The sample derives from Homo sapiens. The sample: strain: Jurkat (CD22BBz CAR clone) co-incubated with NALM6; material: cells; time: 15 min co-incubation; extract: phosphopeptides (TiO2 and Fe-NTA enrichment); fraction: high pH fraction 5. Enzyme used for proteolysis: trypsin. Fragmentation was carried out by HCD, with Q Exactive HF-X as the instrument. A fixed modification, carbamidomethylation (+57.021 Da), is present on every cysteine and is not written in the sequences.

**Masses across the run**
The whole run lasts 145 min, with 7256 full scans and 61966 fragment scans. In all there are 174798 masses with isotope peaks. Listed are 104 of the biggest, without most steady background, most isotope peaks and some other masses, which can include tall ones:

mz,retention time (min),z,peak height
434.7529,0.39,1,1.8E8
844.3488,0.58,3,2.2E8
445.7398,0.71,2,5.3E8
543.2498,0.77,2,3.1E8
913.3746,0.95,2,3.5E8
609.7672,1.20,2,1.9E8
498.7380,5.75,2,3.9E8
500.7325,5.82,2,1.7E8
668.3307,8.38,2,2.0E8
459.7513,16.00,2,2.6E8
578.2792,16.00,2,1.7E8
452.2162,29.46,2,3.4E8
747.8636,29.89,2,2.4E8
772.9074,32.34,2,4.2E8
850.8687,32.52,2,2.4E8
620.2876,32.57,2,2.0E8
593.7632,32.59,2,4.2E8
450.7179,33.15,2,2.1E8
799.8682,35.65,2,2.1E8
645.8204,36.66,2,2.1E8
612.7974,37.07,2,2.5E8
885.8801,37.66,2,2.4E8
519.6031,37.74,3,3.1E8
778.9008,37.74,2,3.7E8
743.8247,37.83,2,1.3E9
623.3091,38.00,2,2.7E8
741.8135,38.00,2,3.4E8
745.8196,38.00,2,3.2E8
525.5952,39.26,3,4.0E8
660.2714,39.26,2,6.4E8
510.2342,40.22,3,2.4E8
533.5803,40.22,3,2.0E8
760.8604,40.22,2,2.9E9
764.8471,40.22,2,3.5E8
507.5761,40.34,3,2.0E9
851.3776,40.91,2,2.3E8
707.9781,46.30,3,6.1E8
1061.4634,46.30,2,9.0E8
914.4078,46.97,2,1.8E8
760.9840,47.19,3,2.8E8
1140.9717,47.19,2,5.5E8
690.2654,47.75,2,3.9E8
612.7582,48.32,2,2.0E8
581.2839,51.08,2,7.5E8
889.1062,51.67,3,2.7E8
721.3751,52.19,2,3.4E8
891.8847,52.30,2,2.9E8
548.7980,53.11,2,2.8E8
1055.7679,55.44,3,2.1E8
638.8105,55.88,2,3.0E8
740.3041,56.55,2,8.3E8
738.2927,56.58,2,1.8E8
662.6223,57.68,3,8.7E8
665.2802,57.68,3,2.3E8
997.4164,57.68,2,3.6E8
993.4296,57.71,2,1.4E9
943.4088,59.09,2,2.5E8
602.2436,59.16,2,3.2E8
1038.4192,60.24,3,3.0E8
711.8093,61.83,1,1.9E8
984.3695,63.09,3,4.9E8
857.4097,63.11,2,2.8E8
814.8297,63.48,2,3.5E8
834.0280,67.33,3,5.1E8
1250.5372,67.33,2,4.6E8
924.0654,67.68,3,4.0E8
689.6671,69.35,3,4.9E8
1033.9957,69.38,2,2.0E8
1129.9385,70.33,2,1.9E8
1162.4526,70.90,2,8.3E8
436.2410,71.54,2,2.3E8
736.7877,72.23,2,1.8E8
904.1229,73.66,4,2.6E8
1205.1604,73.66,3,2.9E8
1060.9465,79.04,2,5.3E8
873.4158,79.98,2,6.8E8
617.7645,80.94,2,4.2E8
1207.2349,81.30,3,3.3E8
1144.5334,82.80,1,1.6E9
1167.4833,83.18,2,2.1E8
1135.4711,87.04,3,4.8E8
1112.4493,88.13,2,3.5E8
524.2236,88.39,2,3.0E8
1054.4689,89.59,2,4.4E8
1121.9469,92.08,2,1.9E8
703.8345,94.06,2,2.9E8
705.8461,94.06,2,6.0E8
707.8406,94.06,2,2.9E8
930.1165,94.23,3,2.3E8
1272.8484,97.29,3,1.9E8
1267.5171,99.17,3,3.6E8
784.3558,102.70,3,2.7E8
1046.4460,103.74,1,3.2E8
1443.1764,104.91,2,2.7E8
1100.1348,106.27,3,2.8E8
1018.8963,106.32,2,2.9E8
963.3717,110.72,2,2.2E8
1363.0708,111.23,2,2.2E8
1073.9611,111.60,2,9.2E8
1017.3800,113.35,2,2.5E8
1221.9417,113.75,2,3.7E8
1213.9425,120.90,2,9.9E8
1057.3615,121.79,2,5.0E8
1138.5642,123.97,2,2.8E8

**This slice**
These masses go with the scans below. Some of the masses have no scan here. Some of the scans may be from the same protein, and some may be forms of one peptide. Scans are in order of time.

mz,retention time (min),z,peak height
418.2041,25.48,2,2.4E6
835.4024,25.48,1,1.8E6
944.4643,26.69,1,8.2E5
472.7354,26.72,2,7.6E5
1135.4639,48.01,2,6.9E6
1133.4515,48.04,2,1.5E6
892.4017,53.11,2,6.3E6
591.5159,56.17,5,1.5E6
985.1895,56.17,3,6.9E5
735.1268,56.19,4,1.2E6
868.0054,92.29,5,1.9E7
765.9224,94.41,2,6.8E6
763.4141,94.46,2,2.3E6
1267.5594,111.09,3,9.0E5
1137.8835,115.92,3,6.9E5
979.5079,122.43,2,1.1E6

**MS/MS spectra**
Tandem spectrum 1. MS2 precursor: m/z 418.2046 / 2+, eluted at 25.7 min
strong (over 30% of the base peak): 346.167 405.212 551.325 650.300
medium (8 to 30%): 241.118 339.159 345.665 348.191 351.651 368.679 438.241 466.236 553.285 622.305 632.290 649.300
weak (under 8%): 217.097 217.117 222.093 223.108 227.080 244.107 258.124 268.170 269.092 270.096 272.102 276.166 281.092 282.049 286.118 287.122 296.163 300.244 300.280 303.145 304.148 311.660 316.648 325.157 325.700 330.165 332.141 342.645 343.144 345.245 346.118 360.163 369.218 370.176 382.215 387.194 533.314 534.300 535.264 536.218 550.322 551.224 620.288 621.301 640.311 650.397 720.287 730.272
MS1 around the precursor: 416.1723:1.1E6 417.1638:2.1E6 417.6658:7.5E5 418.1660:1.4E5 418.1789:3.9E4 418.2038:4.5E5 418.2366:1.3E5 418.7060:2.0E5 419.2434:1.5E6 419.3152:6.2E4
Assignment: SVLS[+79.9663]TSR[+6.0201] [0.99]
Source protein: Nonsense-mediated mRNA decay factor SMG7 (SMG7, Q92540)
Peak labels: y2 (268.170); y3 (369.218); y4 (536.218); y5 (649.300); y5 2+ (325.157); y4-H3PO4 (438.241); y5-H3PO4 (551.325); y5-H3PO4 2+ (276.166); y6-H3PO4 (650.397); y6-H3PO4 2+ (325.700)

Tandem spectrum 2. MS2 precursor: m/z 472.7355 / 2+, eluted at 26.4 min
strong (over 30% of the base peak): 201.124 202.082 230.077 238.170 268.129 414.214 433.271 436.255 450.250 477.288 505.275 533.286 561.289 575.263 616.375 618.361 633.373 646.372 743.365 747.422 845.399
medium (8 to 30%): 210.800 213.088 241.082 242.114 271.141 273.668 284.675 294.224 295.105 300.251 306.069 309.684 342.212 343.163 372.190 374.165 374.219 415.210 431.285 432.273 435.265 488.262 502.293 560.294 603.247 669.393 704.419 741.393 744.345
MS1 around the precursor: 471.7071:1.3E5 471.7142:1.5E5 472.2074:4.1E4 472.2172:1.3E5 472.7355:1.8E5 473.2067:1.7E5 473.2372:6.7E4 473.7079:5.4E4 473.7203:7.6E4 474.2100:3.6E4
Assignment: VTLT[+79.9663]PDSK[+4.0251] [0.99]
Source protein: Fanconi anemia group B protein (FANCB, Q8NB91)
Peak labels: y2 (238.170); y4 (450.250); y6 (744.345); y7 (845.399); b2 (201.124); y5-H3PO4 (533.286); y6-H3PO4 (646.372); y7-H3PO4 (747.422)

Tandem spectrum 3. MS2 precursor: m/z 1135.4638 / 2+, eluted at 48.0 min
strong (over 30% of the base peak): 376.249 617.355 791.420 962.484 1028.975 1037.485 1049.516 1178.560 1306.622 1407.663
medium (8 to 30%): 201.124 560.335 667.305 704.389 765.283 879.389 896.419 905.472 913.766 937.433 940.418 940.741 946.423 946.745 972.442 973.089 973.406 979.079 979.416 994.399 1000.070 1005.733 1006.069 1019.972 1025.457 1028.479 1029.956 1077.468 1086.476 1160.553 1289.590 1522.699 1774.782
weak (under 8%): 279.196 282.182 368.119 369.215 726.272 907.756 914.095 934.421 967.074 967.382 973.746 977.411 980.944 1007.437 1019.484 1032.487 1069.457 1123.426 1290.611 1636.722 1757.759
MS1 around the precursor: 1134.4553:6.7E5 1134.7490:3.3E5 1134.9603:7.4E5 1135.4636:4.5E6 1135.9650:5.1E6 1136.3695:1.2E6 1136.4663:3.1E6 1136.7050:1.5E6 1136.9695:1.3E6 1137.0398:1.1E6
Assignment: LSVS[+79.9663]S[+79.9663]NDTQESGNSSGPSPGAK[+4.0251] [0.85] / LS[+79.9663]VSS[+79.9663]NDTQESGNSSGPSPGAK[+4.0251] [0.10]
Source protein: Brefeldin A-inhibited guanine nucleotide-exchange protein 1 (ARFGEF1, Q9Y6D6)
Peak labels, taking the likeliest candidate: y3 (279.196); y4 (376.249); y6 (560.335); y7 (617.355); y8 (704.389); y9 (791.420); y10 (905.472); y11 (962.484); y12 (1049.516); y13 (1178.560); y14 (1306.622); y15 (1407.663); y16 (1522.699); y17 (1636.722); b2 (201.124); y12-NH3 (1032.487); y13-H2O (1160.553); y14-NH3 (1289.590); b3-H2O (282.182); b4-H3PO4 (369.215); b7-H3PO4 (765.283); b10-H3PO4 (1123.426); p-H3PO4 2+ (1086.476)

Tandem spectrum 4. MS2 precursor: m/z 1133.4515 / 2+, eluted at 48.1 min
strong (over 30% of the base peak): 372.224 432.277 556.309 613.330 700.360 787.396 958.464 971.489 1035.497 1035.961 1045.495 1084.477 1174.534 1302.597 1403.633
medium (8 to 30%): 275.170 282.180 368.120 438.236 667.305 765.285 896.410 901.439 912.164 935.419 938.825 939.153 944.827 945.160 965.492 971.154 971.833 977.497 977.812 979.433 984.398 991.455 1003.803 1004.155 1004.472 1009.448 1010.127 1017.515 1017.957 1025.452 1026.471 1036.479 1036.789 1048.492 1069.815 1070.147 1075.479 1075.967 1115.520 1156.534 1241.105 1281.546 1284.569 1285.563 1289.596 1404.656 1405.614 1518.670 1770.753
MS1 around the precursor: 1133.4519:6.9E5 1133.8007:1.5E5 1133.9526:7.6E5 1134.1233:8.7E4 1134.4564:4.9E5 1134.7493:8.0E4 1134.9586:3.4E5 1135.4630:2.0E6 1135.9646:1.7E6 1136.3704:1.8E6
Compared with scan 3, the neutral mass is about 4.02 Da lighter. Shifted by that mass: that scan's y3 to 275.170, y4 to 372.224, y6 to 556.309, y7 to 613.330, y8 to 700.360.
Assignment: LSVS[+79.9663]S[+79.9663]NDTQESGNSSGPSPGAK [0.60] / LS[+79.9663]VS[+79.9663]SNDTQESGNSSGPSPGAK [0.25] / LS[+79.9663]VSS[+79.9663]NDTQESGNSSGPSPGAK [0.15]
Source protein: Brefeldin A-inhibited guanine nucleotide-exchange protein 1 (ARFGEF1, Q9Y6D6)
Peak labels, taking the likeliest candidate: y3 (275.170); y4 (372.224); y6 (556.309); y7 (613.330); y8 (700.360); y9 (787.396); y10 (901.439); y11 (958.464); y12 (1045.495); y13 (1174.534); y14 (1302.597); y15 (1403.633); y16 (1518.670); y13-H2O (1156.534); y14-H2O (1284.569); y14-NH3 (1285.563); y20-H3PO4 2+ (984.398); b3-H2O (282.180); b7-H3PO4 (765.285)

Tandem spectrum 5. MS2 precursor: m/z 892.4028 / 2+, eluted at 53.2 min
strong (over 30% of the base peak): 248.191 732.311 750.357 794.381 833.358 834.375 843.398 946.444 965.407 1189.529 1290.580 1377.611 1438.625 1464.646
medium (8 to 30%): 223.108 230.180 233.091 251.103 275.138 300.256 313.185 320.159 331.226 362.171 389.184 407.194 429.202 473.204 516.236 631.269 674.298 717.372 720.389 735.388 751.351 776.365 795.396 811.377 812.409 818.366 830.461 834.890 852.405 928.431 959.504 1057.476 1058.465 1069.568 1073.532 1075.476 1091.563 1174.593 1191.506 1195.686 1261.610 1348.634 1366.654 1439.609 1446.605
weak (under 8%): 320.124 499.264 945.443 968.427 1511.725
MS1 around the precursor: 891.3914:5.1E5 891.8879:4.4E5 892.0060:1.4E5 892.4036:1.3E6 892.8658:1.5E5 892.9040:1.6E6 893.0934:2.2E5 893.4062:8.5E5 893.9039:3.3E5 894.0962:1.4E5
Assignment: GVYSSTNELTTDST[+79.9663]PK[+4.0251] [0.98]
Source protein: NEDD4-binding protein 1 (N4BP1, O75113)
Peak labels: y2 (248.191); y3 (429.202); y4 (516.236); y5 (631.269); y6 (732.311); y7 (833.358); y8 (946.444); y9 (1075.476); y10 (1189.529); y11 (1290.580); y12 (1377.611); y13 (1464.646); b3 (320.159); b4 (407.194); y2-H2O (230.180); y3-H3PO4 (331.226); y7-H3PO4 (735.388); y8-H2O (928.431); y9-H2O (1057.476); y9-NH3 (1058.465); y10-H3PO4 (1091.563); y13-H3PO4 (1366.654); b4-H2O (389.184); b14-H3PO4 (1438.625); int. YS-CO (223.108); int. YS-H2O (233.091); int. YS (251.103)

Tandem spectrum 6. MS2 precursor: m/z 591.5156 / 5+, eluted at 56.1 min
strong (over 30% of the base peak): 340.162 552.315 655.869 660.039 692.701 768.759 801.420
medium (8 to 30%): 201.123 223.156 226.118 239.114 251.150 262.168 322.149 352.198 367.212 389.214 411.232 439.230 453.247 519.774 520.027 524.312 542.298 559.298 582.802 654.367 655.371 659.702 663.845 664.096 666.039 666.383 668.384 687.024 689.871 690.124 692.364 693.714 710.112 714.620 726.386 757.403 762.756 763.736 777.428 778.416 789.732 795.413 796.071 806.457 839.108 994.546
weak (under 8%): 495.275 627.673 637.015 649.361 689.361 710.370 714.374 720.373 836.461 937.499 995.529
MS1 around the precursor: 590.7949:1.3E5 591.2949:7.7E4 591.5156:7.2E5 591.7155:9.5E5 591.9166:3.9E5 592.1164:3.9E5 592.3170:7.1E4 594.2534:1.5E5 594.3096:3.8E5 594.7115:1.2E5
Assignment: VTTHIPQT[+79.9663]PVR[+6.0201]PETPNR[+6.0201]TPSATLSEK[+4.0251] [0.70] / VTTHIPQTPVR[+6.0201]PET[+79.9663]PNR[+6.0201]TPSATLSEK[+4.0251] [0.20]
Source protein: Transcription initiation factor TFIID subunit 3 (TAF3, Q5VWG9)
Peak labels, taking the likeliest candidate: y3 (367.212); y8 (836.461); y9 (937.499); y12 2+ (655.869); y18 3+ (666.039); y19 3+ (726.386); y21 3+ (801.420); y22 3+ (839.108); b2 (201.123); b4 (439.230); b5 (552.315); b6 (649.361); b7 (777.428); b7 2+ (389.214); y2-H2O (262.168); a4 (411.232); int. TTH-H2O (322.149); int. TTH (340.162); int. THI (352.198); int. TTHI (453.247)

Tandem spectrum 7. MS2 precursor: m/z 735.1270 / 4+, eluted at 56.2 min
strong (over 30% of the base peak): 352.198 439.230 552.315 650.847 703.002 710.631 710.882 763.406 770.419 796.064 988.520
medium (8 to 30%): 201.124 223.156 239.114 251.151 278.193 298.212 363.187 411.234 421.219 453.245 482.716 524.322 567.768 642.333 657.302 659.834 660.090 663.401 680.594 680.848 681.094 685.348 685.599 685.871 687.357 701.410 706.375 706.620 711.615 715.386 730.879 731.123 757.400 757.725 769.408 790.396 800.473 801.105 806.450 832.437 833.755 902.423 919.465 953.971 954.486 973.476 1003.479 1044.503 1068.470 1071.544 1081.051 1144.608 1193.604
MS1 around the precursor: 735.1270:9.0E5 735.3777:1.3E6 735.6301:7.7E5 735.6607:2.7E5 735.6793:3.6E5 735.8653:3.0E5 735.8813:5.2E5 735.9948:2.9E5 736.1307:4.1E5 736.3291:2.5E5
Assignment: VTTHIPQT[+79.9663]PVRPETPNRTPSATLSEK [0.75] / VTTHIPQTPVRPET[+79.9663]PNRTPSATLSEK [0.10]
Source protein: Transcription initiation factor TFIID subunit 3 (TAF3, Q5VWG9)
Peak labels, taking the likeliest candidate: y3 (363.187); y8 (832.437); y12 2+ (650.847); y19 2+ (1081.051); y21 2+ (1193.604); y21 3+ (796.064); y22 3+ (833.755); y23 4+ (659.834); b2 (201.124); b4 (439.230); b5 (552.315); y12-NH3 2+ (642.333); y21-H3PO4 2+ (1144.608); b4-H2O (421.219); b14-H3PO4 2+ (770.419); a4 (411.234); a5 (524.322); p-H3PO4 4+ (710.631); p-NH3 4+ (730.879); int. THI (352.198); int. TTHI (453.245); y23 4+ 13C (660.090); p-H3PO4 4+ 13C (710.882)

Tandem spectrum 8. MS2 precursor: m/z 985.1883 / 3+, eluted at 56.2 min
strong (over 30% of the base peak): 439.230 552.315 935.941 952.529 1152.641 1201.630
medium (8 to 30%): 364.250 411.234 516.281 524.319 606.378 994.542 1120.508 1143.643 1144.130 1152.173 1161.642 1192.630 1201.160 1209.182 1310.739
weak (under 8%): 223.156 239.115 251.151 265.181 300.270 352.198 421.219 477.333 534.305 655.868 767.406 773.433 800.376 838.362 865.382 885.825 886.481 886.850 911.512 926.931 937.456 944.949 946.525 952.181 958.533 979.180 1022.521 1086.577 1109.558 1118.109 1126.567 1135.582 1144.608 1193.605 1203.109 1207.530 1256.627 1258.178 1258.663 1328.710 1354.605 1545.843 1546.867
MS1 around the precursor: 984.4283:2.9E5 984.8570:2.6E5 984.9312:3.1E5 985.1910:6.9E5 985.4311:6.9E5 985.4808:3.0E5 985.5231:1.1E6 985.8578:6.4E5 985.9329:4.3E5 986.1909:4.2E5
Assignment: VTTHIPQTPVR[+6.0201]PET[+79.9663]PNR[+6.0201]TPSATLSEK[+4.0251] [0.35] / VTTHIPQT[+79.9663]PVR[+6.0201]PETPNR[+6.0201]TPSATLSEK[+4.0251] [0.25] / other [0.40]
Source protein: Transcription initiation factor TFIID subunit 3 (TAF3, Q5VWG9), if the peptide is right
Peak labels, taking the likeliest candidate: y12 (1310.739); y12 2+ (655.868); y21 2+ (1201.630); y22 2+ (1258.178); b4 (439.230); b5 (552.315); y21-H3PO4 2+ (1152.641); y21-H2O 2+ (1192.630); y22-H3PO4 2+ (1209.182); b4-H2O (421.219); b5-H2O (534.305); b14-H3PO4 (1545.843); b14-H3PO4 2+ (773.433); b24-H2O 2+ (1328.710); a4 (411.234); a5 (524.319); p-H3PO4 3+ (952.529); p-H2O 3+ (979.180); int. HI-CO (223.156); int. TH (239.115); int. HI (251.151); int. THI (352.198)

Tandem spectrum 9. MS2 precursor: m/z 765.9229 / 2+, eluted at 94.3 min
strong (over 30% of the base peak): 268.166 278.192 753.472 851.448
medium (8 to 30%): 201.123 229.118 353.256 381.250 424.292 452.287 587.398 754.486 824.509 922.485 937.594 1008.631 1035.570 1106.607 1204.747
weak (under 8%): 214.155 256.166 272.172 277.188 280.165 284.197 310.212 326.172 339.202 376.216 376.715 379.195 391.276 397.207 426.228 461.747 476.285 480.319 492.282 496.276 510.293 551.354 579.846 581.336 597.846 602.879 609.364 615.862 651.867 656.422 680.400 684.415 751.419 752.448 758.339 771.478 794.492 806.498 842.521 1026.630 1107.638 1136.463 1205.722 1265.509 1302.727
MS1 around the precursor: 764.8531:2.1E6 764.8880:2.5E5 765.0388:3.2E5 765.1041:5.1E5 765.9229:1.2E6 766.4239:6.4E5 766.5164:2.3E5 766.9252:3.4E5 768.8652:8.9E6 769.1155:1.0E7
Assignment: VEPVALAPS[+79.9663]PVIPR[+6.0201] [0.99]
Source protein: Transcription initiation factor TFIID subunit 3 (TAF3, Q5VWG9)
Peak labels: y2 (278.192); y3 (391.276); y5 (587.398); y7 (851.448); y7 2+ (426.228); y8 (922.485); y8 2+ (461.747); y9 (1035.570); y10 (1106.607); y12 (1302.727); y12 2+ (651.867); b2 (229.118); b3 (326.172); b5 (496.276); b6 (609.364); b7 (680.400); y6-H3PO4 (656.422); y7-H3PO4 (753.472); y8-H3PO4 (824.509); y9-H3PO4 (937.594); y10-H3PO4 (1008.631); y12-H3PO4 (1204.747); y12-H3PO4 2+ (602.879); a2 (201.123); int. ALA (256.166); int. PVA (268.166); int. VAL (284.197); int. PVI (310.212); int. PVAL (381.250); int. EPVA (397.207); int. PVALA (452.287)

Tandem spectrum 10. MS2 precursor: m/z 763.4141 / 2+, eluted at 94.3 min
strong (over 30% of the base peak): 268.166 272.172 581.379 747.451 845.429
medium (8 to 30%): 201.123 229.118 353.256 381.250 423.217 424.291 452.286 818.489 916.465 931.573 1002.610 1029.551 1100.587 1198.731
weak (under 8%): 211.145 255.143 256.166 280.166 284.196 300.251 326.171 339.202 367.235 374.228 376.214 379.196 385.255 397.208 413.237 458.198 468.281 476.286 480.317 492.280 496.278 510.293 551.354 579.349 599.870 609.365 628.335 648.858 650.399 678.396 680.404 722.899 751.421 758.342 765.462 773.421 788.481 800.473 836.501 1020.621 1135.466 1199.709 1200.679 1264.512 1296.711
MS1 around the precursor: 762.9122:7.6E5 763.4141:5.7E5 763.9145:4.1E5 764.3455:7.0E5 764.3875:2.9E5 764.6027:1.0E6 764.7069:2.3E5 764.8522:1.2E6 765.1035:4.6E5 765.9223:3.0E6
Assignment: VEPVALAPS[+79.9663]PVIPR via the M+1 peak [0.99]
Source protein: Transcription initiation factor TFIID subunit 3 (TAF3, Q5VWG9)
Peak labels: y2 (272.172); y3 (385.255); y5 (581.379); y7 (845.429); y7 2+ (423.217); y8 (916.465); y9 (1029.551); y10 (1100.587); y12 (1296.711); y12 2+ (648.858); b2 (229.118); b3 (326.171); b5 (496.278); b6 (609.365); b7 (680.404); y2-NH3 (255.143); y6-H3PO4 (650.399); y7-H3PO4 (747.451); y7-H3PO4 2+ (374.228); y8-H3PO4 (818.489); y9-H3PO4 (931.573); y10-H3PO4 (1002.610); y12-H3PO4 (1198.731); y12-H3PO4 2+ (599.870); a2 (201.123); a5 (468.281); int. IP (211.145); int. ALA (256.166); int. PVA (268.166); int. VAL (284.196); int. PVAL (381.250); int. EPVA (397.208); int. PVALA (452.286)

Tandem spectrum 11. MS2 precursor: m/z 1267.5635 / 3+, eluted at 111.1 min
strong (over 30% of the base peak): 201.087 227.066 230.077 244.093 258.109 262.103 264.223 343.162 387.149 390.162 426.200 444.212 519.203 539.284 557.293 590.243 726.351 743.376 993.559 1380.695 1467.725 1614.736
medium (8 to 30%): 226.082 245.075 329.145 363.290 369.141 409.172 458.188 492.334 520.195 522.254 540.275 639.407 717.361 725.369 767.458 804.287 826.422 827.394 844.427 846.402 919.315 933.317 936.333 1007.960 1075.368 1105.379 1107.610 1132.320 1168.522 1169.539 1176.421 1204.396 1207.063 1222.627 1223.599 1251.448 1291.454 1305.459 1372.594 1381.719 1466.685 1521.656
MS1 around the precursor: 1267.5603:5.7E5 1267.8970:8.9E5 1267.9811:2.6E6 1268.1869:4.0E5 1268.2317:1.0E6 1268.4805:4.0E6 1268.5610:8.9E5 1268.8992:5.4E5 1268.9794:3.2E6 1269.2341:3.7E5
Assignment: YGSLNS[+79.9663]LESTSSSGIGSYSTQM[+15.9949]SGTDNPEQFEVLK[+4.0251] [0.50] / YGS[+79.9663]LNSLESTSSSGIGSYSTQM[+15.9949]SGTDNPEQFEVLK[+4.0251] [0.10] / other [0.40]
Source protein: Brefeldin A-inhibited guanine nucleotide-exchange protein 1 (ARFGEF1, Q9Y6D6), if the peptide is right
Peak labels, taking the likeliest candidate: y2 (264.223); y3 (363.290); y4 (492.334); y5 (639.407); y6 (767.458); y8 (993.559); y9 (1107.610); y10 (1222.627); y12 (1380.695); y13 (1467.725); y13-H2O 2+ (725.369); b7-H3PO4 (717.361); b8-H3PO4 (846.402); int. SSS-H2O (244.093); int. SSS (262.103)

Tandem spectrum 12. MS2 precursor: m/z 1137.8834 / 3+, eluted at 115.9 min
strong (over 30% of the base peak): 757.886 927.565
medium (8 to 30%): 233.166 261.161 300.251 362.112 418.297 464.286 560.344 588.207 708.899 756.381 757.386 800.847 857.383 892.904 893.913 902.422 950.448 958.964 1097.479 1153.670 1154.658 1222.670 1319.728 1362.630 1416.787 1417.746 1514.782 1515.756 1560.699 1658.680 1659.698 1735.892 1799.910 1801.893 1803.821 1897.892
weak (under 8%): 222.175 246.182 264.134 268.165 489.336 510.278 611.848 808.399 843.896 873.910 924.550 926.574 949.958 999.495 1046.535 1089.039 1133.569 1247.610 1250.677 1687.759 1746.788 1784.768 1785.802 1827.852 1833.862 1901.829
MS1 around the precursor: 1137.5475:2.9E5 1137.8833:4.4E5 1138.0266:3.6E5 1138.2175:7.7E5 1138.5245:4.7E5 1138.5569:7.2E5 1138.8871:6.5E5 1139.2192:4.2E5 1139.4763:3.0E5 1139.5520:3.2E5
Assignment: IPPM[+15.9949]LS[+79.9663]PVHVQDSTDLAPPS[+79.9663]PEPPMLAPVAK[+4.0251] [0.80] / IPPM[+15.9949]LSPVHVQDS[+79.9663]TDLAPPS[+79.9663]PEPPMLAPVAK[+4.0251] [0.05] / other [0.15]
Source protein: Transcription initiation factor TFIID subunit 3 (TAF3, Q5VWG9)
Peak labels, taking the likeliest candidate: y2 (222.175); y4 (418.297); y5 (489.336); y9 (927.565); y9 2+ (464.286); y11 (1153.670); y14 2+ (757.886); b15 2+ (857.383); b17 (1897.892); y12-H3PO4 2+ (611.848); y13-H3PO4 (1319.728); y14-H3PO4 (1416.787); y14-H3PO4 2+ (708.899); b15-H3PO4 2+ (808.399); b17-H3PO4 (1799.910); int. APV (268.165); int. PPS[+79.9663] (362.112); int. PPMLA (510.278); int. PPS[+79.9663]PE (588.207)

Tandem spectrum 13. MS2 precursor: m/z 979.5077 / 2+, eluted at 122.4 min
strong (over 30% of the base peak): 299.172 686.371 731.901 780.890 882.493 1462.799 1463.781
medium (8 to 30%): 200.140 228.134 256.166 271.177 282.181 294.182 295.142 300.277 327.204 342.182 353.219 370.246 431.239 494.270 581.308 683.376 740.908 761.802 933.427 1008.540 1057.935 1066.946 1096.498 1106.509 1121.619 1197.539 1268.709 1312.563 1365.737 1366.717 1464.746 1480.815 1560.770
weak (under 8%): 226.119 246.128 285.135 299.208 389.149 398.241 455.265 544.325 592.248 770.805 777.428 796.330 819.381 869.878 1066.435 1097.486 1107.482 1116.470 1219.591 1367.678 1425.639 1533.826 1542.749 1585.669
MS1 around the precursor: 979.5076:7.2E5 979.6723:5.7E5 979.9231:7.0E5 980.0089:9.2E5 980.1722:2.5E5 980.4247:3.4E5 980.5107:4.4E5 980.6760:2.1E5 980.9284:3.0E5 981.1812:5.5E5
Assignment: VGVAAPPFLGS[+79.9663]PVPFGGFR[+6.0201] [0.99]
Source protein: Pygopus homolog 2 (PYGO2, Q9BRQ0)
Peak labels: y6 (686.371); y8 (882.493); y10 (1106.509); y11 (1219.591); y14 (1560.770); y14 2+ (780.890); b3 (256.166); b4 (327.204); b5 (398.241); y10-H3PO4 (1008.540); y11-H3PO4 (1121.619); y13-H3PO4 (1365.737); y13-H3PO4 2+ (683.376); y14-H3PO4 (1462.799); y14-H2O (1542.749); y14-H3PO4 2+ (731.901); y15-H3PO4 (1533.826); a4 (299.208); a5 (370.246); int. GVA (228.134); int. PVP (294.182); int. GVAA (299.172); int. PPF (342.182); int. PPFL (455.265)

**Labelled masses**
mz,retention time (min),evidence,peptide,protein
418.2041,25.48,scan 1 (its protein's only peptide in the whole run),SVLS[+79.9663]TSR[+6.0201],SMG7 (rests on one peptide)
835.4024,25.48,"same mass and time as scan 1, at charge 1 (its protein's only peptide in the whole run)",SVLS[+79.9663]TSR[+6.0201],SMG7 (rests on one peptide)
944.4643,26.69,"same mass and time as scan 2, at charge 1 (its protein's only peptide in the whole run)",VTLT[+79.9663]PDSK[+4.0251],FANCB (rests on one peptide)
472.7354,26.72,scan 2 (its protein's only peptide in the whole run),VTLT[+79.9663]PDSK[+4.0251],FANCB (rests on one peptide)
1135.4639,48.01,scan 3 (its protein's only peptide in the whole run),LSVS[+79.9663]S[+79.9663]NDTQESGNSSGPSPGAK[+4.0251] (site uncertain),ARFGEF1 (rests on one peptide)
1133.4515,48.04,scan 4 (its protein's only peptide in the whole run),LSVS[+79.9663]S[+79.9663]NDTQESGNSSGPSPGAK (site uncertain),ARFGEF1 (rests on one peptide)
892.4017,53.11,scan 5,GVYSSTNELTTDST[+79.9663]PK[+4.0251],N4BP1
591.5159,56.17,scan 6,VTTHIPQT[+79.9663]PVR[+6.0201]PETPNR[+6.0201]TPSATLSEK[+4.0251] (site uncertain),TAF3
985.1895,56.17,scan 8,VTTHIPQTPVR[+6.0201]PET[+79.9663]PNR[+6.0201]TPSATLSEK[+4.0251] (only a guess),"TAF3, if the peptide is right"
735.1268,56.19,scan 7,VTTHIPQT[+79.9663]PVRPETPNRTPSATLSEK (site uncertain),TAF3
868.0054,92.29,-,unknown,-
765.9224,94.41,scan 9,VEPVALAPS[+79.9663]PVIPR[+6.0201],TAF3
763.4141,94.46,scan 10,VEPVALAPS[+79.9663]PVIPR via the M+1 peak,TAF3
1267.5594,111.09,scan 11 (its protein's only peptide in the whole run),YGSLNS[+79.9663]LESTSSSGIGSYSTQM[+15.9949]SGTDNPEQFEVLK[+4.0251] (only a guess),"ARFGEF1, if the peptide is right (rests on one peptide)"
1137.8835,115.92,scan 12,IPPM[+15.9949]LS[+79.9663]PVHVQDSTDLAPPS[+79.9663]PEPPMLAPVAK[+4.0251] (site uncertain),TAF3
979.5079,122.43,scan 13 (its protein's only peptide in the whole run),VGVAAPPFLGS[+79.9663]PVPFGGFR[+6.0201],PYGO2 (rests on one peptide)

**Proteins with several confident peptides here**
- Scans 6, 7, 9, 10 and 12: 3 peptides of Transcription initiation factor TFIID subunit 3 (TAF3, Q5VWG9). These scans cover residues 224-254, 326-351 and 747-760 of its 929 residues. Scan 8 may belong here too.